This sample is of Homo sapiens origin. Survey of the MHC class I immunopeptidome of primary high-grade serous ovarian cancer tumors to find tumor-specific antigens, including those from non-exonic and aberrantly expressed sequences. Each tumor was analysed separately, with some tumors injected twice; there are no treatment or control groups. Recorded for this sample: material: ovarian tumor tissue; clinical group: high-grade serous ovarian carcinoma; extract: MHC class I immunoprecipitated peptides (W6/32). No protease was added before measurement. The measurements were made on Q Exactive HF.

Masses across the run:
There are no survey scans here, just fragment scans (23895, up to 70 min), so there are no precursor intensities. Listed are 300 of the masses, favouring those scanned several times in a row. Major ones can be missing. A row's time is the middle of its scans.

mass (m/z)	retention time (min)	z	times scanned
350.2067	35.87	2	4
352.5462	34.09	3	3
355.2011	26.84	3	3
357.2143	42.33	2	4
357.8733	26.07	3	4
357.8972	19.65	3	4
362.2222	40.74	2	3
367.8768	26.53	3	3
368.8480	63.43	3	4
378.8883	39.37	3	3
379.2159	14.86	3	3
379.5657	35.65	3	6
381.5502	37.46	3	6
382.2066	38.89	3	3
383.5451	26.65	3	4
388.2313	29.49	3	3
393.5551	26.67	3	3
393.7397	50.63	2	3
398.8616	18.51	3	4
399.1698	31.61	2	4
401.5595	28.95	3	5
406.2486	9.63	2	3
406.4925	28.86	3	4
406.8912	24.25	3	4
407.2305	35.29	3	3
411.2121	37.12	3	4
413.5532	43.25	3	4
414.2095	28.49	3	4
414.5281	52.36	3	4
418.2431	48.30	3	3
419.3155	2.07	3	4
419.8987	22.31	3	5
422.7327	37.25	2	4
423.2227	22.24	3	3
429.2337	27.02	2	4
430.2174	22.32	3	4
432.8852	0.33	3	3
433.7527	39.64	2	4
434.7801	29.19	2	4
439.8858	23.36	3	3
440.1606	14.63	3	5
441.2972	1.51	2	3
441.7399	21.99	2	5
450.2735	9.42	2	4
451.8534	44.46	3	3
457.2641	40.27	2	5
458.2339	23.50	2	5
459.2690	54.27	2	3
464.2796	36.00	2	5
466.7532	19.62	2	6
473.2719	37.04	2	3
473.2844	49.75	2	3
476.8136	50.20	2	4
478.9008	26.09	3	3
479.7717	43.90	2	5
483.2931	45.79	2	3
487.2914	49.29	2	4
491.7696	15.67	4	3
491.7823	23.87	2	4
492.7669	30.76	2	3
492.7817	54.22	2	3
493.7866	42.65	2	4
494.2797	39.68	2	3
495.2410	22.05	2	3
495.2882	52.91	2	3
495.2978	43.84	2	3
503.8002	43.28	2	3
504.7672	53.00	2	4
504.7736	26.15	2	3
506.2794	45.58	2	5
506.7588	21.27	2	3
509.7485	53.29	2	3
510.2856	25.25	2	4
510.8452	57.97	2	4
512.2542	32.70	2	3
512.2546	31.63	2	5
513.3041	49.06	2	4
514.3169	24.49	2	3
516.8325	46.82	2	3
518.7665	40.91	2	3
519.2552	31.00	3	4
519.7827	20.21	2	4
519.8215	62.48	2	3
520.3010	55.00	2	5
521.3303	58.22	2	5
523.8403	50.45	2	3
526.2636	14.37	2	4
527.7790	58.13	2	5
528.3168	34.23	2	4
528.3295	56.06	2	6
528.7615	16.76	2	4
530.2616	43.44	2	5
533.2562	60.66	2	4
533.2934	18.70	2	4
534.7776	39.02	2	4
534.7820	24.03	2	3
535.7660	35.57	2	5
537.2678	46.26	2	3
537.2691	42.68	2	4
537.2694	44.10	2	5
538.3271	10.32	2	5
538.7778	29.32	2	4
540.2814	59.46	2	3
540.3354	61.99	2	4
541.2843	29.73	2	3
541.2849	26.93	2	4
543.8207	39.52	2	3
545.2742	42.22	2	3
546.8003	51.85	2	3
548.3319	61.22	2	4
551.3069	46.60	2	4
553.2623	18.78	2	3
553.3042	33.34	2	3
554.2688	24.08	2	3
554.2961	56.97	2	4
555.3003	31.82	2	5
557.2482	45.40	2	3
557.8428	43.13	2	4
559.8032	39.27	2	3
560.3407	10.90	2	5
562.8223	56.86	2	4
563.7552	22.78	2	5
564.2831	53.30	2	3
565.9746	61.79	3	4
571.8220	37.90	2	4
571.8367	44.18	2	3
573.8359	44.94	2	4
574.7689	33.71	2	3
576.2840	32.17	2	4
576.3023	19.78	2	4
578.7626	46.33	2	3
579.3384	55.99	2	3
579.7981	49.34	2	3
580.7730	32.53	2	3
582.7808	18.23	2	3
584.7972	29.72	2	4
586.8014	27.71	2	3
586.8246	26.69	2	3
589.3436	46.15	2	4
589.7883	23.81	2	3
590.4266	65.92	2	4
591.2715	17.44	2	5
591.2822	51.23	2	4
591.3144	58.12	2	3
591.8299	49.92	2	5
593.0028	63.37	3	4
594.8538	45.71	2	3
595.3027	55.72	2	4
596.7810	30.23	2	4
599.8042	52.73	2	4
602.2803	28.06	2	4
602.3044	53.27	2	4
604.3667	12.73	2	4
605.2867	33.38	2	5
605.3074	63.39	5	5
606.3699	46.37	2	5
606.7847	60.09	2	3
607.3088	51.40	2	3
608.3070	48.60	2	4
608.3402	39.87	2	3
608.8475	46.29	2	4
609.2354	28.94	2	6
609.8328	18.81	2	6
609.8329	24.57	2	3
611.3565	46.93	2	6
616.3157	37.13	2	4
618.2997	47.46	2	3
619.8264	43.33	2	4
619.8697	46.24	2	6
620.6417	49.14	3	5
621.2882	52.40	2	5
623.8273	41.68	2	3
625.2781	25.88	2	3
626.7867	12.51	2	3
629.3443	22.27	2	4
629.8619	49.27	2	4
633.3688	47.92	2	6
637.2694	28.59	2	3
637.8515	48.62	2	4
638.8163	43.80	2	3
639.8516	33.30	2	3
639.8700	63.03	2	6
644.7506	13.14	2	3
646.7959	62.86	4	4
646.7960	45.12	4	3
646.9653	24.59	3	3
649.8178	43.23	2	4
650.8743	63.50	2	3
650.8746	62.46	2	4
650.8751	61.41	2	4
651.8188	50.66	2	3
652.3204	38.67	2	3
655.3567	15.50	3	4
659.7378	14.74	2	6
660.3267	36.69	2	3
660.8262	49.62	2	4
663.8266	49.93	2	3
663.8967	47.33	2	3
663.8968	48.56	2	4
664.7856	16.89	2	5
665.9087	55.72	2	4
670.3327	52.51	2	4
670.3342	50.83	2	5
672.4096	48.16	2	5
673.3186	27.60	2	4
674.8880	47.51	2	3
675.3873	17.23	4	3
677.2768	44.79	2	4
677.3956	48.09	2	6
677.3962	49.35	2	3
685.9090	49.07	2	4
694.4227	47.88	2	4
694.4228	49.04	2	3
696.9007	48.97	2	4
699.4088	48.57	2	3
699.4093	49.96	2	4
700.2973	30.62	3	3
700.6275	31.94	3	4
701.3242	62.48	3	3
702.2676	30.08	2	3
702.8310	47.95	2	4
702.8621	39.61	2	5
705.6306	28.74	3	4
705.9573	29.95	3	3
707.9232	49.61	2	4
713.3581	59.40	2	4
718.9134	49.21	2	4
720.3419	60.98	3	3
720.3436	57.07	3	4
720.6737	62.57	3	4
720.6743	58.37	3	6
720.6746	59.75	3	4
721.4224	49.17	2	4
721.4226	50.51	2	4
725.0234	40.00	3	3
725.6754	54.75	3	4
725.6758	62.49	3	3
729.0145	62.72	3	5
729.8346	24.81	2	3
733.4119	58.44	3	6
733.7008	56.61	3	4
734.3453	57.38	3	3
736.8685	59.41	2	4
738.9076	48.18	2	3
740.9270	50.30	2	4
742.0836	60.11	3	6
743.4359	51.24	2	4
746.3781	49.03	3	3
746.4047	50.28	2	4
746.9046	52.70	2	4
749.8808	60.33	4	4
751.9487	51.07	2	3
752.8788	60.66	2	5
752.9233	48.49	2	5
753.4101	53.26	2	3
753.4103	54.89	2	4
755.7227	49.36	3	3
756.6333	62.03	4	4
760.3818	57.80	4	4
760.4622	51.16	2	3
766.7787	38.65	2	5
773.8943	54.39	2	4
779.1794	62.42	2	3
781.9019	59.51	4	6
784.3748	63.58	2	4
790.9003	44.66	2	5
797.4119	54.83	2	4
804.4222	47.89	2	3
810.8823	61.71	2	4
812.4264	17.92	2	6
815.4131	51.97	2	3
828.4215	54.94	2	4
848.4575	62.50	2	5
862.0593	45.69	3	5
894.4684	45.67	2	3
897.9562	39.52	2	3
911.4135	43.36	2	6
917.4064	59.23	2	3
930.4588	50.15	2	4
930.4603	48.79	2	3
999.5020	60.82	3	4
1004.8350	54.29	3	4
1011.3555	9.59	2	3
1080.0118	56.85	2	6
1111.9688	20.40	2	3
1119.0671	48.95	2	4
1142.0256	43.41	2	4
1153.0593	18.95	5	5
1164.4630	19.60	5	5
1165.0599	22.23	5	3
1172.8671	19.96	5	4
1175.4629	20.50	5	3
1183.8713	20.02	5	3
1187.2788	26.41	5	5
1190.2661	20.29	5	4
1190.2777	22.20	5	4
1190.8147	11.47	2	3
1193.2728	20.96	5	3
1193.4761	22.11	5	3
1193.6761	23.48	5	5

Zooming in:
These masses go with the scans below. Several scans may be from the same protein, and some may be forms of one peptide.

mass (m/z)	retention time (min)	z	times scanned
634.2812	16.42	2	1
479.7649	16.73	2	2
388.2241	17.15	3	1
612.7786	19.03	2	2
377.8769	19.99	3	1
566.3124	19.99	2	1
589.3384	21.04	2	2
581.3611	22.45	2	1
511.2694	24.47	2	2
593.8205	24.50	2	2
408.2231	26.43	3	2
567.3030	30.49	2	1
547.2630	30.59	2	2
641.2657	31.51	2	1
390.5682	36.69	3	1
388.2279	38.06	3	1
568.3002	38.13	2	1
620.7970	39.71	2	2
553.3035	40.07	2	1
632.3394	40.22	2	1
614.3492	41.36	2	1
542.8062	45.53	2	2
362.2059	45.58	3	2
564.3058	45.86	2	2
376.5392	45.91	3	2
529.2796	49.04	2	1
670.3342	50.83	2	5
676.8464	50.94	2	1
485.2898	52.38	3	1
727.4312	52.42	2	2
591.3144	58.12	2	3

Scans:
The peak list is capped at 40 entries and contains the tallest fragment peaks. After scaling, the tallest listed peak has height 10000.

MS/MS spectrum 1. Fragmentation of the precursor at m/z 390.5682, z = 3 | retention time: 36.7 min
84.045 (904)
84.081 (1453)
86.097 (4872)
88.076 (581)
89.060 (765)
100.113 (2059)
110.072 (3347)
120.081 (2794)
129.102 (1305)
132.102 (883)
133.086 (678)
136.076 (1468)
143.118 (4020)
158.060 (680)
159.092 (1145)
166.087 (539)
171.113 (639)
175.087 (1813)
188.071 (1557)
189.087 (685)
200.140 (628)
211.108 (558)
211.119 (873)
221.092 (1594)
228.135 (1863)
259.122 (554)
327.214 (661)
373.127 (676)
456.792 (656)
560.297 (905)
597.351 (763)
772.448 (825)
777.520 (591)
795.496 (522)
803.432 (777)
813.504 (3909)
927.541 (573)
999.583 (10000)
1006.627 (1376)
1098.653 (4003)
Best match: AVARLVARQW
Estimated confidence: probable
From: TIR domain-containing adapter molecule 1 (TICAM1, Q8IUC6)
Fragment annotation: 84.045 (Q-17 immonium); 86.097 (L/I immonium); 143.118 (a2); 159.092 (W immonium); 171.113 (b2); 327.214 (internal VAR); 560.297 (y4); 772.448 (y6); 999.583 (y8); 1098.653 (y9)

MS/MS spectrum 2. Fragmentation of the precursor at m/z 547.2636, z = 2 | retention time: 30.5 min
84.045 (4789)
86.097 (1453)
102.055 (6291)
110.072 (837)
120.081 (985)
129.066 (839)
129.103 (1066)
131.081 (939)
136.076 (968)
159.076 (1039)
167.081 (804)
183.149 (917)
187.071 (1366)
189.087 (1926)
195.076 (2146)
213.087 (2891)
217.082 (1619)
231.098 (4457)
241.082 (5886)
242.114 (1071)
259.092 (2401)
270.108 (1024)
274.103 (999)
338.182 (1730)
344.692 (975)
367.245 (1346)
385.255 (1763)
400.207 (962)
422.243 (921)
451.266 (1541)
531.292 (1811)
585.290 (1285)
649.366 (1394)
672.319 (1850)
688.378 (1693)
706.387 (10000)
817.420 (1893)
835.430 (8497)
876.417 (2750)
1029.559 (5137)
Best match: EEEGTPLRY
Estimated confidence: confident
From: Innate immunity activator protein (INAVA, Q3KP66)
Fragment annotation: 84.045 (E-18 immonium); 86.097 (L/I immonium); 102.055 (a1); 131.081 (internal GT-28); 136.076 (Y immonium); 159.076 (internal GT); 187.071 (internal EG); 231.098 (a2); 241.082 (b2-18); 259.092 (b2); 338.182 (y2); 344.692 (y6-18^2+); 367.245 (internal PLR); 451.266 (y3); 531.292 (y4-17); 649.366 (y5); 688.378 (y6-18); 706.387 (y6); 817.420 (y7-18); 835.430 (y7)

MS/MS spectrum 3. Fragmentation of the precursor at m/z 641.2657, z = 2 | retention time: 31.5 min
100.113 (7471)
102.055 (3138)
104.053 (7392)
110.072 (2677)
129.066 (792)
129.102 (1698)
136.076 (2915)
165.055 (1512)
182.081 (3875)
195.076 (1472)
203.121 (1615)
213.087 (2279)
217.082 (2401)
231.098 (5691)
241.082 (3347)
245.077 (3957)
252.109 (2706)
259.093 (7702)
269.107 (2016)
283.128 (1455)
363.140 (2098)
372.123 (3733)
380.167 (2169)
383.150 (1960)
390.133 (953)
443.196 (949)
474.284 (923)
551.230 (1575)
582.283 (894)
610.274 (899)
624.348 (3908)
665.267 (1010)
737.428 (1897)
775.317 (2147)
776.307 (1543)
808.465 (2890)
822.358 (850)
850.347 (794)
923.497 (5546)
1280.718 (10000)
Best match: EEMVQNHMTY
Estimated confidence: confident
From: Ceramide transfer protein (CERT1, Q9Y5P4)
Fragment annotation: 102.055 (a1); 104.053 (M immonium); 110.072 (H immonium); 136.076 (Y immonium); 182.081 (y1); 231.098 (a2); 241.082 (b2-18); 252.109 (internal NH); 259.093 (b2); 269.107 (internal HM); 283.128 (y2); 372.123 (b3-18); 380.167 (internal QNH); 383.150 (internal NHM); 390.133 (b3); 551.230 (y4); 665.267 (y5); 775.317 (y6-18); 776.307 (y6-17); 850.347 (b7-18)
Probably co-isolated: DEIDAIGTKRY (2+), giving 245.077 (b2); 624.348 (y5); 737.428 (y6); 808.465 (y7); 923.497 (y8)

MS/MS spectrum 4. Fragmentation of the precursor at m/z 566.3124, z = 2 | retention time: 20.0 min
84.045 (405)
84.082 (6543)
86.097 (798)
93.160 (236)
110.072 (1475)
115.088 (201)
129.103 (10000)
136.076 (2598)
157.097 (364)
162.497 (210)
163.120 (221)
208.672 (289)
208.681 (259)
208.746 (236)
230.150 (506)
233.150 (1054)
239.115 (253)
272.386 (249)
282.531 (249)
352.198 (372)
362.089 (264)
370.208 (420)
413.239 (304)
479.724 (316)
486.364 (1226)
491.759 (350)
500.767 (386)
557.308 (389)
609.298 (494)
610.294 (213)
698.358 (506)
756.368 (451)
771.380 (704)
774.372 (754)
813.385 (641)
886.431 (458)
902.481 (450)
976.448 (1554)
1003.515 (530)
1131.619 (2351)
Best match: KTKFEQHTI
Estimated confidence: confident
From: Mitofusin-1 (MFN1, Q8IWA4)
Fragment annotation: 84.045 (E-18 immonium); 84.082 (K-17 immonium); 86.097 (L/I immonium); 110.072 (H immonium); 230.150 (b2); 233.150 (y2); 352.198 (y3-18); 370.208 (y3); 491.759 (b8-18^2+); 500.767 (b8^2+); 557.308 (parent-18^2+); 609.298 (y5-18); 610.294 (y5-17); 756.368 (y6-18); 774.372 (y6); 902.481 (y7); 1003.515 (y8); 1131.619 (parent)

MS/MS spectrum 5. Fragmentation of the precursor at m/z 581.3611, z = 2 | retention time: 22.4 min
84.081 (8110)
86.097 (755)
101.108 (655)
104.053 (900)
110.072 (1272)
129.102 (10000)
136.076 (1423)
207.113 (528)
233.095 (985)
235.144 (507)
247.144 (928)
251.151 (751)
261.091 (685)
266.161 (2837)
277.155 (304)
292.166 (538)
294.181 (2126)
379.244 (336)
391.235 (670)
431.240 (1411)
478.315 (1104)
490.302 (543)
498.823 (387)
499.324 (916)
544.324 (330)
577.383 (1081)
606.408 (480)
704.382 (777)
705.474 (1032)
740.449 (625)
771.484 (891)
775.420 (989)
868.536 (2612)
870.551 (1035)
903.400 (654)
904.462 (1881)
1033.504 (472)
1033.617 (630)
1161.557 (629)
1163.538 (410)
Best match: KYVKVLHKF
Estimated confidence: possible
Competing matches: KYVKVIHKF [possible]
The I/L forms fit the peaks equally well.
From: Zinc finger protein 273 (ZNF273, Q14593) (or a close relative)
Fragment annotation for the leading candidate: 84.081 (K-17 immonium); 86.097 (L/I immonium); 101.108 (a1); 110.072 (H immonium); 136.076 (Y immonium); 277.155 (y2-17); 292.166 (b2); 294.181 (y2); 379.244 (internal LHK); 391.235 (b3); 431.240 (y3); 478.315 (internal KVLH); 490.302 (b8-17^2+); 498.823 (b8^2+); 544.324 (y4); 771.484 (y6); 868.536 (b7); 870.551 (y7); 1033.617 (y8)

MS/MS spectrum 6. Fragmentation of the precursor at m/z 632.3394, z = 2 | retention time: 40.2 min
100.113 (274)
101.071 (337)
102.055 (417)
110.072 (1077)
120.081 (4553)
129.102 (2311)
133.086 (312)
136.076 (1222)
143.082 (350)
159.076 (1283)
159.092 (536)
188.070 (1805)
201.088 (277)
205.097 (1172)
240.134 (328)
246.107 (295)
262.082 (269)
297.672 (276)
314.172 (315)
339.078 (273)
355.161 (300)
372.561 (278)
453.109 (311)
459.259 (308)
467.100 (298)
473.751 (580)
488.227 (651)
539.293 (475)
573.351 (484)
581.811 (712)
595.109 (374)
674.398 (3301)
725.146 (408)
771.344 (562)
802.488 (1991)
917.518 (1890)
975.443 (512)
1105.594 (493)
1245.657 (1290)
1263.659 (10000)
Best match: TGSTDKTVRLW
Estimated confidence: confident
From: TAF5-like RNA polymerase II p300/CBP-associated factor-associated factor 65 kDa subunit 5L (TAF5L, O75529)
Fragment annotation: 159.076 (b2); 159.092 (W immonium); 205.097 (y1); 246.107 (b3); 459.259 (y7^2+); 473.751 (b9^2+); 573.351 (y4); 581.811 (y10^2+); 674.398 (y5); 802.488 (y6); 917.518 (y7); 1105.594 (y9); 1263.659 (parent)

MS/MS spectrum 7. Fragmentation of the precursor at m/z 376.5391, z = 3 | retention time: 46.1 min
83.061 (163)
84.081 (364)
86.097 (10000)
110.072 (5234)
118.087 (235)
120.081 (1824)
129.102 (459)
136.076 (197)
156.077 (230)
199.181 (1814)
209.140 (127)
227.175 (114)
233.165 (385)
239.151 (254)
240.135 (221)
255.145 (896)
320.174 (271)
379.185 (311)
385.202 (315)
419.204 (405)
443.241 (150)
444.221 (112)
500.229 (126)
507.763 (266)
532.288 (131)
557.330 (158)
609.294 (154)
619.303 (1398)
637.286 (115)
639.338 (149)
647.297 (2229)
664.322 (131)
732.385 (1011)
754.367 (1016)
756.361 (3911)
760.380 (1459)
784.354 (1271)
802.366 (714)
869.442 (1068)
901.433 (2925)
Best match: LLFDRPMHV
Estimated confidence: confident
From: Heterogeneous nuclear ribonucleoprotein M (HNRNPM, P52272)
Fragment annotation: 86.097 (L/I immonium); 110.072 (H immonium); 118.087 (y1); 120.081 (F immonium); 199.181 (a2); 227.175 (b2); 255.145 (y2); 320.174 (y5^2+); 385.202 (internal RPM); 419.204 (internal FDR); 500.229 (internal DRPM); 507.763 (y8^2+); 532.288 (internal LFDR); 639.338 (y5); 754.367 (y6); 901.433 (y7)

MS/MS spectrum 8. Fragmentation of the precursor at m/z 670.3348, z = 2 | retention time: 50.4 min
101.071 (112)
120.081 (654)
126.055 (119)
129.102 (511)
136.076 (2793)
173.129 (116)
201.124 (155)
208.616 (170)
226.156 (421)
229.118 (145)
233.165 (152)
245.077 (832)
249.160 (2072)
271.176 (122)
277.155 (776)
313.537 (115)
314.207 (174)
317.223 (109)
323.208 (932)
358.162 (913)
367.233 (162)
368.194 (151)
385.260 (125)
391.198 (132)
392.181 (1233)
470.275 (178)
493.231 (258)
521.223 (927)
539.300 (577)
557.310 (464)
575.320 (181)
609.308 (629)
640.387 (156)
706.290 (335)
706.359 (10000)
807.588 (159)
Best match: YLDEIPPKFSM
Estimated confidence: confident
From: Tumor-associated calcium signal transducer 2 (TACSTD2, P09758)
Fragment annotation: 120.081 (F immonium); 136.076 (Y immonium); 201.124 (internal LD-28); 226.156 (internal PK); 229.118 (internal LD); 245.077 (internal DE); 249.160 (a2); 277.155 (b2); 323.208 (internal PPK); 358.162 (internal LDE); 392.181 (b3); 470.275 (internal PPKF); 493.231 (a4); 521.223 (b4); 557.310 (internal PPKFS); 609.308 (y5); 706.359 (y6)

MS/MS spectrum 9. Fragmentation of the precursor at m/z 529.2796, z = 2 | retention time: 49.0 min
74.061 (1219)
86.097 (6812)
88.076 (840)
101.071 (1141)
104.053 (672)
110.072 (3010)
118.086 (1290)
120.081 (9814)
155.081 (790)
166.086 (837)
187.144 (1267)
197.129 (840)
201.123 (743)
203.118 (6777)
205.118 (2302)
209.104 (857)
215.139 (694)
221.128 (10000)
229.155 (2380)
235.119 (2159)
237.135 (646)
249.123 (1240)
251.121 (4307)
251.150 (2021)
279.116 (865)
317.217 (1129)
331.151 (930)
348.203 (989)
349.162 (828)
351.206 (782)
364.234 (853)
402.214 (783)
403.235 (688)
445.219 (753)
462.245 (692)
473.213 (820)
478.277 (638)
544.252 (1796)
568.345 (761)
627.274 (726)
Best match: FMNPHLISV
Estimated confidence: confident
From: Intraflagellar transport protein 172 homolog (IFT172, Q9UG01)
Fragment annotation: 86.097 (L/I immonium); 104.053 (M immonium); 110.072 (H immonium); 118.086 (y1); 120.081 (F immonium); 205.118 (y2); 251.121 (a2); 279.116 (b2); 348.203 (internal PHL); 349.162 (internal NPH); 364.234 (internal HLI); 462.245 (internal NPHL); 568.345 (y5); 627.274 (b5)

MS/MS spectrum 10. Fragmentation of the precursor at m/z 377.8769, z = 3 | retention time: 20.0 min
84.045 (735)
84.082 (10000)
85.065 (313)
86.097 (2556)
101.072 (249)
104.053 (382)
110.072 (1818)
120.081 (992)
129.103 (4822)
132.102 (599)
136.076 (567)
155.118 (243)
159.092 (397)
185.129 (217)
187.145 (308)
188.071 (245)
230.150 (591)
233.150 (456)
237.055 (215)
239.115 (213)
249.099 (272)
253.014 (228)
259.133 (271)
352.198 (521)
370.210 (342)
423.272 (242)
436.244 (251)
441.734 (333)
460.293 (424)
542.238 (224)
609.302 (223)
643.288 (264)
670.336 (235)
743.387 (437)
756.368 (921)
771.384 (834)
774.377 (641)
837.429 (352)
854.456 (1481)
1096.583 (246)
The same neutral mass as scan 4, at another charge and at about the same time. The peaks in common include that scan's b2, y2, y3 and y6.
Best match: KTKFEQHTI
Estimated confidence: confident
From: Mitofusin-1 (MFN1, Q8IWA4)
Fragment annotation: 84.045 (E-18 immonium); 84.082 (K-17 immonium); 86.097 (L/I immonium); 101.072 (Q immonium); 110.072 (H immonium); 120.081 (F immonium); 132.102 (y1); 230.150 (b2); 233.150 (y2); 352.198 (y3-18); 370.210 (y3); 542.238 (internal FEQH); 609.302 (y5-18); 756.368 (y6-18); 774.377 (y6)

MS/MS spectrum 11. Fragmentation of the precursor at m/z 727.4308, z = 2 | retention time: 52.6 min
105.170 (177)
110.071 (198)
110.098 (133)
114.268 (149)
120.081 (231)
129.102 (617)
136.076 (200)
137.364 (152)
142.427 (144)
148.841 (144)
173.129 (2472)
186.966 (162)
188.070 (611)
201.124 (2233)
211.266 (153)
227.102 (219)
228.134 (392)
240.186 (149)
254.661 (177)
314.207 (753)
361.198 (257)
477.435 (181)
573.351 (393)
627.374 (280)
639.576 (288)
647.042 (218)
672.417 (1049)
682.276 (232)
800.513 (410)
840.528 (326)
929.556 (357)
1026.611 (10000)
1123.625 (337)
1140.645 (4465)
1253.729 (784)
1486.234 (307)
Best match: TVINPEKVVIRW
Estimated confidence: confident
From: Tandem C2 domains nuclear protein (TC2N, Q8N9U0)
Fragment annotation: 173.129 (a2); 201.124 (b2); 227.102 (internal PE); 228.134 (internal IN); 314.207 (b3); 361.198 (y2); 573.351 (y4); 627.374 (y10^2+); 672.417 (y5); 800.513 (y6); 929.556 (y7); 1026.611 (y8); 1123.625 (y9-17); 1140.645 (y9); 1253.729 (y10)

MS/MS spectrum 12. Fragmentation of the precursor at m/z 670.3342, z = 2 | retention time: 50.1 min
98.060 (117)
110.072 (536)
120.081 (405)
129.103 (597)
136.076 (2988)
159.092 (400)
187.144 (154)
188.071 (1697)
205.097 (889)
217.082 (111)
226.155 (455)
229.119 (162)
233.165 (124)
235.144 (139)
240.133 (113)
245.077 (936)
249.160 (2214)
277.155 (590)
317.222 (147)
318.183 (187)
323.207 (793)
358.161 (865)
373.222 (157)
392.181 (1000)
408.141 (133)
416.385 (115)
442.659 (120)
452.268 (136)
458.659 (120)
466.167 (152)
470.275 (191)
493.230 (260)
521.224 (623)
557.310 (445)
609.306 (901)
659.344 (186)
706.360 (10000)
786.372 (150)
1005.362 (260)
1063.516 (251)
Same precursor as scan 8 and at about the same time. Recurring here: scan 8's b2, b3, b4, y5 and y6.
Best match: YLDEIPPKFSM
Estimated confidence: confident
From: Tumor-associated calcium signal transducer 2 (TACSTD2, P09758)
Fragment annotation: 120.081 (F immonium); 136.076 (Y immonium); 217.082 (internal DE-28); 226.155 (internal PK); 229.119 (internal LD); 245.077 (internal DE); 249.160 (a2); 277.155 (b2); 323.207 (internal PPK); 358.161 (internal LDE); 373.222 (internal PKF); 392.181 (b3); 470.275 (internal PPKF); 493.230 (a4); 521.224 (b4); 557.310 (internal PPKFS); 609.306 (y5); 706.360 (y6); 1063.516 (y9)

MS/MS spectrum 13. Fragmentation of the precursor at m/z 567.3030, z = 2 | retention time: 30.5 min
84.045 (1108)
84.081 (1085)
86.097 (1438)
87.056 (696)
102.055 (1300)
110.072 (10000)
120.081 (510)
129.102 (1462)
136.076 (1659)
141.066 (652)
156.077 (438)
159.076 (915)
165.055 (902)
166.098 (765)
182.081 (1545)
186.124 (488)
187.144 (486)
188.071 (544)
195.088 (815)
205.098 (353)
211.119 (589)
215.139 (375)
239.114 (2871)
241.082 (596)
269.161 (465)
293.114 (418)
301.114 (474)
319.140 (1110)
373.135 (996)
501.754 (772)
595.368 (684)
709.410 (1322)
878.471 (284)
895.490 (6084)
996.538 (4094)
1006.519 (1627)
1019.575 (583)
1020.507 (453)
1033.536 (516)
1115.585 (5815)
Best match: HTWNGIRHL
Estimated confidence: confident
From: Succinate dehydrogenase cytochrome b560 subunit, mitochondrial (SDHC, Q99643)
Fragment annotation: 86.097 (L/I immonium); 87.056 (N immonium); 110.072 (H immonium); 211.119 (a2); 239.114 (b2); 269.161 (y2); 501.754 (b8^2+); 595.368 (y5); 709.410 (y6); 895.490 (y7); 996.538 (y8)

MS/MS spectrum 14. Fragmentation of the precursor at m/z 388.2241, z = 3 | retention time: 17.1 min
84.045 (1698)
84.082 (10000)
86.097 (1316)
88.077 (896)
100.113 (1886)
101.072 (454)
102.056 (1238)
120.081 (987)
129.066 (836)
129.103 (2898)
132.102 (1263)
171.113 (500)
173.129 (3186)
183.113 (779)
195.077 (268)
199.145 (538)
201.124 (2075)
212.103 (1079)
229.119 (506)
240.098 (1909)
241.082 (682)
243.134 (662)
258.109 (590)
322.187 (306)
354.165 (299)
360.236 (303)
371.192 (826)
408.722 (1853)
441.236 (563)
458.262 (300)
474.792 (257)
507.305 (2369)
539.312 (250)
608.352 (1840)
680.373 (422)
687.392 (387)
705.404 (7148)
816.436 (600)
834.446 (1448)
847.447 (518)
Best match: KTVEPTGKRF
Estimated confidence: confident
From: RNA-binding protein RO60 (RO60, P10155)
Fragment annotation: 84.045 (E-18 immonium); 84.082 (K-17 immonium); 102.056 (E immonium); 120.081 (F immonium); 322.187 (y2); 408.722 (y7-18^2+); 441.236 (b4-17); 458.262 (b4); 507.305 (y4); 608.352 (y5); 687.392 (y6-18); 705.404 (y6); 816.436 (y7-18); 834.446 (y7)

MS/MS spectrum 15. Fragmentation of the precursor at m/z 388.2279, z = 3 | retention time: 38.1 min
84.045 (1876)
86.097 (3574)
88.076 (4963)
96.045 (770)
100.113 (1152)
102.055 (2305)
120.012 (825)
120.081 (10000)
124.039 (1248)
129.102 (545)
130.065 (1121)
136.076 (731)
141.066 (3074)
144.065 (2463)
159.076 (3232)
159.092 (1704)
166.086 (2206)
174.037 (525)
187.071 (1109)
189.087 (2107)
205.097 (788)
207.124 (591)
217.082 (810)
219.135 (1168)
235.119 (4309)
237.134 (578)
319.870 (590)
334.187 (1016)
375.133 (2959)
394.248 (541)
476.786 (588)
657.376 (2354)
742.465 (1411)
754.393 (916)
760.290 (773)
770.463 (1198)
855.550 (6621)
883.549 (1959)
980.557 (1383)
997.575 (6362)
Best match: RSRKELLNF
Estimated confidence: probable
From: Ribosomal RNA-processing protein 7 homolog A (RRP7A, Q9Y3A4)
Fragment annotation: 84.045 (E-18 immonium); 86.097 (L/I immonium); 102.055 (E immonium); 120.081 (F immonium); 166.086 (y1); 657.376 (b5); 742.465 (a6); 770.463 (b6); 855.550 (a7); 883.549 (b7); 980.557 (b8-17); 997.575 (b8)

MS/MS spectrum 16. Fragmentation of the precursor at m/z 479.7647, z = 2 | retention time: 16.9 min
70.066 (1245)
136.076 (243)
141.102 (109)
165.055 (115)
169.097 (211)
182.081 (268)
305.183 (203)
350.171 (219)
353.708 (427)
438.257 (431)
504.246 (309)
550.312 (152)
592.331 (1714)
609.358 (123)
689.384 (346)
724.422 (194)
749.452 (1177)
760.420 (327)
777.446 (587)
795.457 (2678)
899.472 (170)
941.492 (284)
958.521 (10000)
Best match: RRAAPGPAY
Estimated confidence: confident
From: Innate immunity activator protein (INAVA, Q3KP66)
Fragment annotation: 70.066 (P immonium); 136.076 (Y immonium); 182.081 (y1); 305.183 (b6^2+); 350.171 (y3); 353.708 (b7^2+); 438.257 (b4-17); 504.246 (y5); 592.331 (b6-17); 609.358 (b6); 689.384 (b7-17); 749.452 (a8); 760.420 (b8-17); 777.446 (b8); 958.521 (parent)

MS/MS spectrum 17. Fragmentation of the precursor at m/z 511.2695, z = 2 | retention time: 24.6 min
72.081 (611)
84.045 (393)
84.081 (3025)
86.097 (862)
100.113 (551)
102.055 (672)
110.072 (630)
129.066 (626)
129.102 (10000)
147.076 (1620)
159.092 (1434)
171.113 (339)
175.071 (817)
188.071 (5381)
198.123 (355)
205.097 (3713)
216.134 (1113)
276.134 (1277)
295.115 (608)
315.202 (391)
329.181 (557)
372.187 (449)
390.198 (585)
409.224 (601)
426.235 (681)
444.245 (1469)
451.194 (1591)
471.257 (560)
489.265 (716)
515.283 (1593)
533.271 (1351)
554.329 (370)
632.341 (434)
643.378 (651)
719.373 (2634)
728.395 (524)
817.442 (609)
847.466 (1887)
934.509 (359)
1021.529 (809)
Best match: SSKSVKEAW
Estimated confidence: confident
From: Phosphatidylinositol 4-phosphate 3-kinase C2 domain-containing subunit alpha (PIK3C2A, O00443)
Fragment annotation: 72.081 (V immonium); 84.045 (E-18 immonium); 84.081 (K-17 immonium); 102.055 (E immonium); 147.076 (a2); 159.092 (W immonium); 175.071 (b2); 205.097 (y1); 276.134 (y2); 315.202 (internal KSV); 329.181 (internal KEA); 372.187 (b4-18); 390.198 (b4); 409.224 (b8^2+); 444.245 (internal SVKE); 471.257 (b5-18); 489.265 (b5); 533.271 (y4); 632.341 (y5); 719.373 (y6); 728.395 (b7-18); 817.442 (b8); 847.466 (y7); 1021.529 (parent)

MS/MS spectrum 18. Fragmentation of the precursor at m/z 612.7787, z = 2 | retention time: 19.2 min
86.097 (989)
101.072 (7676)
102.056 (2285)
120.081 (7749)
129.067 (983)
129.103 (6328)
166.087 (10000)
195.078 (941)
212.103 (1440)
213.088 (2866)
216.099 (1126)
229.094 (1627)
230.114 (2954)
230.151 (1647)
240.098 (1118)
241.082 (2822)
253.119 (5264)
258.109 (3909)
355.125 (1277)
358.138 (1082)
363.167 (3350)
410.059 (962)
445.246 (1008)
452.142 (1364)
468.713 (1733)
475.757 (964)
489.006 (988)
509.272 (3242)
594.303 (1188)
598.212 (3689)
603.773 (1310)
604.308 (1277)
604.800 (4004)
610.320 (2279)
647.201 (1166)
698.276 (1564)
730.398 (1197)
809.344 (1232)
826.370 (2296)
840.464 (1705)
Best match: QENNETKQSF
Estimated confidence: confident
From: Zinc finger protein 250 (ZNF250, P15622)
Fragment annotation: 101.072 (a1); 102.056 (E immonium); 120.081 (F immonium); 166.087 (y1); 216.099 (internal QS); 229.094 (internal NN); 230.114 (a2); 230.151 (internal TK); 240.098 (b2-18); 241.082 (b2-17); 253.119 (y2); 258.109 (b2); 355.125 (b3-17); 358.138 (internal ENN); 363.167 (y3-18); 509.272 (y4); 598.212 (b5-17); 603.773 (parent-18^2+); 610.320 (y5); 698.276 (b6-18); 826.370 (b7-18)

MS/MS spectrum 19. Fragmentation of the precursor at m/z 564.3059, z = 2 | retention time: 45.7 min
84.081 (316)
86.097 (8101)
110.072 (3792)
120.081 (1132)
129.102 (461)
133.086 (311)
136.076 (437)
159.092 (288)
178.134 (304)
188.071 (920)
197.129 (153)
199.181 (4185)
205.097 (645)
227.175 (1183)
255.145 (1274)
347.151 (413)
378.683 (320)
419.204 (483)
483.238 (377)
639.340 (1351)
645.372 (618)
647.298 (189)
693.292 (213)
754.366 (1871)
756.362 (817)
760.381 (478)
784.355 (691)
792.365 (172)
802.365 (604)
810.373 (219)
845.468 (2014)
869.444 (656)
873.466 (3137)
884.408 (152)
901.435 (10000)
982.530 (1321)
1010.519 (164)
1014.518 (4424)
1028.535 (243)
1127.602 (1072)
The same neutral mass as scan 7, in a different charge state and at about the same time. The peaks in common include scan 7's b2, y2, y5, y6 and y7.
Best match: LLFDRPMHV
Estimated confidence: confident
From: Heterogeneous nuclear ribonucleoprotein M (HNRNPM, P52272)
Fragment annotation: 86.097 (L/I immonium); 110.072 (H immonium); 120.081 (F immonium); 199.181 (a2); 227.175 (b2); 255.145 (y2); 419.204 (internal FDR); 483.238 (y4); 639.340 (y5); 645.372 (b5); 754.366 (y6); 845.468 (a7); 873.466 (b7); 884.408 (y7-17); 901.435 (y7); 982.530 (a8); 1010.519 (b8); 1014.518 (y8); 1127.602 (parent)

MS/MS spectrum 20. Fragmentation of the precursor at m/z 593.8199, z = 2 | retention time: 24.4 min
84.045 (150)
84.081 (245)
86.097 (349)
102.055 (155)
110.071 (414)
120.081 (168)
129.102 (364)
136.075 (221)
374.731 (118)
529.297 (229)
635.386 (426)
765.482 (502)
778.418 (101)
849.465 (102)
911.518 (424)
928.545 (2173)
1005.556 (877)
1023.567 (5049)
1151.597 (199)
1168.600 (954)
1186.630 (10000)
Best match: EEHRLIARY
Estimated confidence: confident
From: Dystrobrevin alpha (DTNA, Q9Y4J8) (or a close relative)
Fragment annotation: 84.045 (E-18 immonium); 86.097 (L/I immonium); 102.055 (a1); 110.071 (H immonium); 136.075 (Y immonium); 529.297 (y8^2+); 635.386 (y5); 778.418 (b6); 911.518 (y7-17); 928.545 (y7); 1005.556 (b8); 1186.630 (parent)

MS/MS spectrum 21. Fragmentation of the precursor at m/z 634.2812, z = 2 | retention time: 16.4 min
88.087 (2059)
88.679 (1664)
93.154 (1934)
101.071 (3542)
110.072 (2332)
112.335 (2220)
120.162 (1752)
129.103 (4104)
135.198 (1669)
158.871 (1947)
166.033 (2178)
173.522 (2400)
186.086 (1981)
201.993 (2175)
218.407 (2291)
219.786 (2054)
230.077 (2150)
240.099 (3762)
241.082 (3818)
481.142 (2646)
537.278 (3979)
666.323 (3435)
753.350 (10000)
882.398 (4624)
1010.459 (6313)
Best match: QEQESEAQRY
Estimated confidence: confident
From: Regulator of nonsense transcripts 3A (UPF3A, Q9H1J1)
Fragment annotation: 101.071 (a1); 240.099 (b2-18); 241.082 (b2-17); 537.278 (y4); 666.323 (y5); 753.350 (y6); 882.398 (y7); 1010.459 (y8)

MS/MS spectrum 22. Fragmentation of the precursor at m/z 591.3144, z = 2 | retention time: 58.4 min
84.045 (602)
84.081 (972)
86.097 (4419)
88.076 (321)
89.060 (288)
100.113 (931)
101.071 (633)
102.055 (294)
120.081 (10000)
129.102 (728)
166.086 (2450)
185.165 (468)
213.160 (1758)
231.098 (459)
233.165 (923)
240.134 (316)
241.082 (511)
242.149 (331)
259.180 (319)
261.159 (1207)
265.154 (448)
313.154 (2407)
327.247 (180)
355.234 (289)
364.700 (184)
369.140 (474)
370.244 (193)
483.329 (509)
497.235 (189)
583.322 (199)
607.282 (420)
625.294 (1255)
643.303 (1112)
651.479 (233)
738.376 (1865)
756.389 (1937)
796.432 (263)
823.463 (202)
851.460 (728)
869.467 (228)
Best match: EEQKQILFF
Estimated confidence: confident
From: SH2 domain-containing protein 4A (SH2D4A, Q9H788)
Fragment annotation: 84.045 (E-18 immonium); 84.081 (K-17 immonium); 86.097 (L/I immonium); 101.071 (Q immonium); 102.055 (a1); 120.081 (F immonium); 166.086 (y1); 231.098 (a2); 233.165 (internal LF-28); 241.082 (b2-18); 242.149 (internal QI); 261.159 (internal LF); 313.154 (y2); 355.234 (internal QIL); 369.140 (b3-18); 370.244 (internal KQI); 483.329 (internal KQIL); 497.235 (b4-18); 625.294 (b5-18); 643.303 (b5); 738.376 (b6-18); 756.389 (b6); 851.460 (b7-18); 869.467 (b7)

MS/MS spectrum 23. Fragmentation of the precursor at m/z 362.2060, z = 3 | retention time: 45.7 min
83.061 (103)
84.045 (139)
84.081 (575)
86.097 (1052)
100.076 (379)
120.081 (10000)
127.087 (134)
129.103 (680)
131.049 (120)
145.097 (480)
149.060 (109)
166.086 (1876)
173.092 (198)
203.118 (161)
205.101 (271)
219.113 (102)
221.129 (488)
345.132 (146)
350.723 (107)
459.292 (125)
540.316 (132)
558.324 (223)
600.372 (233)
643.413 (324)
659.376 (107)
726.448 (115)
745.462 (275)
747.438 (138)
Best match: ATKKEITFF
Estimated confidence: probable
From: Interferon-induced GTP-binding protein Mx2 (MX2, P20592)
Fragment annotation: 84.045 (E-18 immonium); 84.081 (K-17 immonium); 86.097 (L/I immonium); 120.081 (F immonium); 145.097 (a2); 166.086 (y1); 173.092 (b2); 540.316 (b5-18); 558.324 (b5)

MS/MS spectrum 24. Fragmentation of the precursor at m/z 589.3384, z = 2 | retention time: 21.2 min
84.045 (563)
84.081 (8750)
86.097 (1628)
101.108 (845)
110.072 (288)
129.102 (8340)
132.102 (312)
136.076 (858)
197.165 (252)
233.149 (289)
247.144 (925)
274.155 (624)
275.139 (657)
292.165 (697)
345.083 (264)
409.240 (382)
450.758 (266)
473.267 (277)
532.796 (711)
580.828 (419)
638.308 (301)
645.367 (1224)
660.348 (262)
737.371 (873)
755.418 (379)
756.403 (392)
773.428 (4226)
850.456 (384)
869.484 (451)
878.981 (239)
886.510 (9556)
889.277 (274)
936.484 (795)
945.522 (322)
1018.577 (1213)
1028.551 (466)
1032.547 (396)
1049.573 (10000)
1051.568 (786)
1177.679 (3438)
Best match: KYIQRQQTI
Estimated confidence: confident
From: Interferon-induced GTP-binding protein Mx2 (MX2, P20592)
Fragment annotation: 84.045 (Q-17 immonium); 84.081 (K-17 immonium); 86.097 (L/I immonium); 101.108 (a1); 132.102 (y1); 136.076 (Y immonium); 233.149 (y2); 274.155 (b2-18); 275.139 (b2-17); 292.165 (b2); 409.240 (b6^2+); 473.267 (b7^2+); 580.828 (parent-17^2+); 645.367 (y5); 755.418 (y6-18); 756.403 (y6-17); 773.428 (y6); 869.484 (y7-17); 886.510 (y7); 945.522 (b7); 1032.547 (y8-17); 1049.573 (y8)

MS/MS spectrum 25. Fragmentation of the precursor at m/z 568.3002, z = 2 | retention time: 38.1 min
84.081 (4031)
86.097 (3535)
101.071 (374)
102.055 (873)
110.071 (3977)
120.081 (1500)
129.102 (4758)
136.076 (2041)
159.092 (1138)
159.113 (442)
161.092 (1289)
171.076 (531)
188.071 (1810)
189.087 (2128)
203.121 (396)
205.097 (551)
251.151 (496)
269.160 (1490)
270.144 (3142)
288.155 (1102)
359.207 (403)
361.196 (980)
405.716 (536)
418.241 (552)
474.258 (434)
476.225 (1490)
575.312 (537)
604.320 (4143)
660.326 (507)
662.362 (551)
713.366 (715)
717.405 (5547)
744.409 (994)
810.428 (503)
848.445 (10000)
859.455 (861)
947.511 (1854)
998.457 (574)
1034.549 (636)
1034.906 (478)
Best match: TSVMLKDRW
Estimated confidence: confident
From: Telomeric repeat-binding factor 1 (TERF1, P54274)
Fragment annotation: 84.081 (K-17 immonium); 86.097 (L/I immonium); 159.092 (W immonium); 161.092 (a2); 171.076 (b2-18); 189.087 (b2); 205.097 (y1); 270.144 (b3-18); 288.155 (b3); 359.207 (y5^2+); 361.196 (y2); 474.258 (y7^2+); 476.225 (y3); 604.320 (y4); 717.405 (y5); 848.445 (y6); 947.511 (y7); 1034.549 (y8)

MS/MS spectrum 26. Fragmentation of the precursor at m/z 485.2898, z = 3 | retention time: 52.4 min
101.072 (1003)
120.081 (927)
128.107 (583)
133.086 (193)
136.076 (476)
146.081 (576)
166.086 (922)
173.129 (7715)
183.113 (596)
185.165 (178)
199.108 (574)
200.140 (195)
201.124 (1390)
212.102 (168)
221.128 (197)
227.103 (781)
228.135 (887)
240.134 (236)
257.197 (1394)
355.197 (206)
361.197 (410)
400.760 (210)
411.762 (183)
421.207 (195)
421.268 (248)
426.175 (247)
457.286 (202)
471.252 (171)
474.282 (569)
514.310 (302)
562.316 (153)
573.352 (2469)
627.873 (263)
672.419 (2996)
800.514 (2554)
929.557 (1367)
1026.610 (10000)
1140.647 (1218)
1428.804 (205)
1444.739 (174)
Same neutral mass as scan 11, at another charge and at about the same time. Shared peaks include scan 11's b2, y2, y4, y5, y6, y7, y8 and y9.
Best match: TVINPEKVVIRW
Estimated confidence: confident
From: Tandem C2 domains nuclear protein (TC2N, Q8N9U0)
Fragment annotation: 173.129 (a2); 183.113 (b2-18); 199.108 (internal PE-28); 200.140 (internal IN-28); 201.124 (b2); 212.102 (internal NP); 227.103 (internal PE); 228.135 (internal IN); 355.197 (internal PEK); 361.197 (y2); 400.760 (y6^2+); 474.282 (y3); 562.316 (y9-17^2+); 573.352 (y4); 672.419 (y5); 800.514 (y6); 929.557 (y7); 1026.610 (y8); 1140.647 (y9)

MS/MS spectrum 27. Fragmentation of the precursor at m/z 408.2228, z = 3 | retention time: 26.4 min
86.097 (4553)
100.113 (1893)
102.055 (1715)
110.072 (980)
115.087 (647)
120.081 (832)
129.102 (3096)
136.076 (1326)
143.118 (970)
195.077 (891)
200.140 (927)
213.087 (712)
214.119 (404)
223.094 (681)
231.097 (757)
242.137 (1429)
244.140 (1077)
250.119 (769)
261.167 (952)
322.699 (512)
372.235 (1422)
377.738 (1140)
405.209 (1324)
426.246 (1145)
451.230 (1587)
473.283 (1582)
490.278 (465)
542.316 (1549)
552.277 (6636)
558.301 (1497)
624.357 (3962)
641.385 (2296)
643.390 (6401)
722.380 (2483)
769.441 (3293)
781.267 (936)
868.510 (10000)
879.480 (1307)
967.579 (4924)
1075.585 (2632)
Best match: RSKEGLTERF
Estimated confidence: confident
From: Lysine--tRNA ligase (KARS1, Q15046)
Fragment annotation: 86.097 (L/I immonium); 102.055 (E immonium); 120.081 (F immonium); 242.137 (b4-18^2+); 244.140 (b2); 372.235 (b3); 451.230 (y3); 552.277 (y4); 558.301 (b5); 722.380 (y6)

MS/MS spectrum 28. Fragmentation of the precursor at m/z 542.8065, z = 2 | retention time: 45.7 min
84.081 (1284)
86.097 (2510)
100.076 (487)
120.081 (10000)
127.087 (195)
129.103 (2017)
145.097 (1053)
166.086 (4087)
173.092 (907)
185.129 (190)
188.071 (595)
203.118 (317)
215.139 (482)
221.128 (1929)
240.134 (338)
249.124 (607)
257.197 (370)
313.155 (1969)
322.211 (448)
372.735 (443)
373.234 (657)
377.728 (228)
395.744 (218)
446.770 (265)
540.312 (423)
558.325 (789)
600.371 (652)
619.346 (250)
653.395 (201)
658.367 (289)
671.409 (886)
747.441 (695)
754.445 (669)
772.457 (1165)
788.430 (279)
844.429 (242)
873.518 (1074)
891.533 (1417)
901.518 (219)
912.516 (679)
The same neutral mass as scan 23, in a different charge state and at about the same time. Recurring here: that scan's b2, b5 and y1.
Best match: ATKKEITFF
Estimated confidence: confident
From: Interferon-induced GTP-binding protein Mx2 (MX2, P20592)
Fragment annotation: 84.081 (K-17 immonium); 86.097 (L/I immonium); 120.081 (F immonium); 145.097 (a2); 166.086 (y1); 173.092 (b2); 215.139 (internal IT); 221.128 (internal TF-28); 249.124 (internal TF); 257.197 (internal KK); 313.155 (y2); 377.728 (b7-18^2+); 540.312 (b5-18); 558.325 (b5); 653.395 (b6-18); 671.409 (b6); 754.445 (b7-18); 772.457 (b7); 901.518 (b8-18); 912.516 (y7)

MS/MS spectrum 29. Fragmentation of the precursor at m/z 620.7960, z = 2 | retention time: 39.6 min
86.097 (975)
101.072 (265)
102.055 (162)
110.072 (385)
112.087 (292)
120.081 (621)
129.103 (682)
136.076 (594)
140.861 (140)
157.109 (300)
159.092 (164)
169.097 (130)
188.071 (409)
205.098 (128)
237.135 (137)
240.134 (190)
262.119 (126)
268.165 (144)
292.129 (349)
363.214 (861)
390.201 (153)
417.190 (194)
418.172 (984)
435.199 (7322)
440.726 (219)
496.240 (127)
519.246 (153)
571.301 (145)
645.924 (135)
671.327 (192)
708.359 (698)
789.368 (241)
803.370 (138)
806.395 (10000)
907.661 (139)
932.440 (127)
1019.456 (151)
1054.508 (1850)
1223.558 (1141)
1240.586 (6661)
Best match: RYDPRFNSW
Estimated confidence: probable
From: Kelch-like protein 14 (KLHL14, Q9P2G3)
Fragment annotation: 112.087 (R-17 immonium); 120.081 (F immonium); 136.076 (Y immonium); 159.092 (W immonium); 205.098 (y1); 262.119 (internal FN); 292.129 (y2); 417.190 (b3-18); 418.172 (b3-17); 435.199 (b3); 671.327 (b5-17); 789.368 (y6-17); 806.395 (y6); 932.440 (b7-17); 1019.456 (b8-17); 1240.586 (parent)

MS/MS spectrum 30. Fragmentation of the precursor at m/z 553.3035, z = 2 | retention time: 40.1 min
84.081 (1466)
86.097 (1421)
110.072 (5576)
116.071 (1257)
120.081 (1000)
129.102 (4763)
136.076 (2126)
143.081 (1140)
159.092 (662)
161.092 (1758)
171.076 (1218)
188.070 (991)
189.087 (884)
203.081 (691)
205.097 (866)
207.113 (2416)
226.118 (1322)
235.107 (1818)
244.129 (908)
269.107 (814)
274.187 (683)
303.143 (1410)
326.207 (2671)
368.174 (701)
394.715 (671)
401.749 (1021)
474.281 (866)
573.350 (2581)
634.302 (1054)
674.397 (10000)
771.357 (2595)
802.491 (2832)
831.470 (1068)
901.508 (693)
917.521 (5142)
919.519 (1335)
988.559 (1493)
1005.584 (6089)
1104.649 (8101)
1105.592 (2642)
Relative to scan 6, this peptide measures about 158.07 Da lighter. The peaks in common include that scan's y1, y4, y5, y6 and y7. Moved by the same mass, divided by the ion's charge: scan 6's b9^2+ to 394.715 (b7^2+ here).
Best match: STDKTVRLW
Estimated confidence: confident
From: TAF5-like RNA polymerase II p300/CBP-associated factor-associated factor 65 kDa subunit 5L (TAF5L, O75529)
Fragment annotation: 84.081 (K-17 immonium); 86.097 (L/I immonium); 159.092 (W immonium); 161.092 (a2); 171.076 (b2-18); 189.087 (b2); 205.097 (y1); 394.715 (b7^2+); 401.749 (y6^2+); 474.281 (y3); 573.350 (y4); 674.397 (y5); 802.491 (y6); 901.508 (b8); 917.521 (y7); 1105.592 (parent)

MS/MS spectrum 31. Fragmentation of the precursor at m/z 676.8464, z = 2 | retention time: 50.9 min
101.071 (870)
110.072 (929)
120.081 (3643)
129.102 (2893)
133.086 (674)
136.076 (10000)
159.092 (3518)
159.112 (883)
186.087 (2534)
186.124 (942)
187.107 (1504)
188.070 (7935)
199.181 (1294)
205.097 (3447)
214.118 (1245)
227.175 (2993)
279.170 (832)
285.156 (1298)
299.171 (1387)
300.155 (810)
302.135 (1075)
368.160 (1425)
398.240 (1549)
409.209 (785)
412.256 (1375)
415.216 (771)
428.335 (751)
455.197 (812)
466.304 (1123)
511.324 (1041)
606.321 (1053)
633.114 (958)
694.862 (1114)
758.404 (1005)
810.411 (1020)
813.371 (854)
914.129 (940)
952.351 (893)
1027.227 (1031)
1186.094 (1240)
Best match: VSDLQKSLNYW
Estimated confidence: confident
From: Glyoxalase domain-containing protein 4 (GLOD4, Q9HC38)
Fragment annotation: 101.071 (Q immonium); 136.076 (Y immonium); 159.092 (W immonium); 159.112 (a2); 187.107 (b2); 205.097 (y1); 302.135 (b3); 368.160 (y2); 415.216 (b4); 758.404 (b7); 810.411 (y6)

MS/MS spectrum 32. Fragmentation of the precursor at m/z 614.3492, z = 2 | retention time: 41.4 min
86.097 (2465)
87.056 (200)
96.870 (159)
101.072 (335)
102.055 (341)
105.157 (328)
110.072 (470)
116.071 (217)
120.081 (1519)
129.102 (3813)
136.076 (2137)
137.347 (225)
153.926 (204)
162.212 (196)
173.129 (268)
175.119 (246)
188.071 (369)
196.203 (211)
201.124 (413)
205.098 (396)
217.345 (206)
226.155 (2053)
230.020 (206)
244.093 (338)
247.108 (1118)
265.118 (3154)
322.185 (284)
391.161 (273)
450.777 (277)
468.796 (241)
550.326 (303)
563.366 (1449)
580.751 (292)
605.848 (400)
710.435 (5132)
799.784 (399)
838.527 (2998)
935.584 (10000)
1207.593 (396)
Best match: EYPKFLKRF
Estimated confidence: confident
From: Ceramide transfer protein (CERT1, Q9Y5P4)
Fragment annotation: 86.097 (L/I immonium); 102.055 (a1); 120.081 (F immonium); 136.076 (Y immonium); 226.155 (internal PK); 265.118 (a2); 322.185 (y2); 563.366 (y4); 710.435 (y5); 838.527 (y6); 935.584 (y7)

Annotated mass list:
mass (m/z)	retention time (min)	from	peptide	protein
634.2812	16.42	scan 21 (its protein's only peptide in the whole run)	QEQESEAQRY	UPF3A (rests on one peptide)
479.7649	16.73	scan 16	RRAAPGPAY	INAVA
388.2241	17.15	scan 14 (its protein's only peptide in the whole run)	KTVEPTGKRF	RO60 (rests on one peptide)
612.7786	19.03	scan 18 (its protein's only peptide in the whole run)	QENNETKQSF	ZNF250 (rests on one peptide)
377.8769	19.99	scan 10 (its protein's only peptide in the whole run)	KTKFEQHTI	MFN1 (rests on one peptide)
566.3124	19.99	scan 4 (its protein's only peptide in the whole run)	KTKFEQHTI	MFN1 (rests on one peptide)
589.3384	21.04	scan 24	KYIQRQQTI	MX2
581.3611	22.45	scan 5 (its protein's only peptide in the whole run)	KYVKVLHKF (I or L uncertain)	ZNF273 (or a close relative) (rests on one peptide)
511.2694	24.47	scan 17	SSKSVKEAW	PIK3C2A
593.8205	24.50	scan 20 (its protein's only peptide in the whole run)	EEHRLIARY	DTNA (or a close relative) (rests on one peptide)
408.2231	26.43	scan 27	RSKEGLTERF	KARS1
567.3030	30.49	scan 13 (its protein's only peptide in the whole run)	HTWNGIRHL	SDHC (rests on one peptide)
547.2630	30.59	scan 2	EEEGTPLRY	INAVA
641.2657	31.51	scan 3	EEMVQNHMTY	CERT1
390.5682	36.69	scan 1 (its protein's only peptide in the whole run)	AVARLVARQW	TICAM1 (rests on one peptide)
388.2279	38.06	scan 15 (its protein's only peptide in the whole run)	RSRKELLNF	RRP7A (rests on one peptide)
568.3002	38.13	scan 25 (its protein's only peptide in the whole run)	TSVMLKDRW	TERF1 (rests on one peptide)
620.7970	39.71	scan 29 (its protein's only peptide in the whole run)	RYDPRFNSW	KLHL14 (rests on one peptide)
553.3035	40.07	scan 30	STDKTVRLW	TAF5L
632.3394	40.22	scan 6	TGSTDKTVRLW	TAF5L
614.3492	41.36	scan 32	EYPKFLKRF	CERT1
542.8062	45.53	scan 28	ATKKEITFF	MX2
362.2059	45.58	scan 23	ATKKEITFF	MX2
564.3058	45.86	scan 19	LLFDRPMHV	HNRNPM
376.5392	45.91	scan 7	LLFDRPMHV	HNRNPM
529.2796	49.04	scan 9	FMNPHLISV	IFT172
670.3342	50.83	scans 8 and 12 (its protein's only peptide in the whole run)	YLDEIPPKFSM	TACSTD2 (rests on one peptide)
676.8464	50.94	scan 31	VSDLQKSLNYW	GLOD4
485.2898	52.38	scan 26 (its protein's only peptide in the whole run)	TVINPEKVVIRW	TC2N (rests on one peptide)
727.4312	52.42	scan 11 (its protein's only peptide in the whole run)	TVINPEKVVIRW	TC2N (rests on one peptide)
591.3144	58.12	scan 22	EEQKQILFF	SH2D4A

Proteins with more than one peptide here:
- Scans 2 and 16: 2 peptides of Innate immunity activator protein (INAVA, Q3KP66). These scans cover residues 538-555 of its 663 residues.
- Scans 3 and 32: 2 peptides of Ceramide transfer protein (CERT1, Q9Y5P4). These scans cover residues 398-407 and 601-609 of its 624 residues.
- Scans 6 and 30: 2 peptides of TAF5-like RNA polymerase II p300/CBP-associated factor-associated factor 65 kDa subunit 5L (TAF5L, O75529). These scans cover residues 443-453 of its 589 residues.
- Scans 23, 24 and 28: 2 peptides of Interferon-induced GTP-binding protein Mx2 (MX2, P20592). These scans cover residues 251-259 and 342-350 of its 715 residues.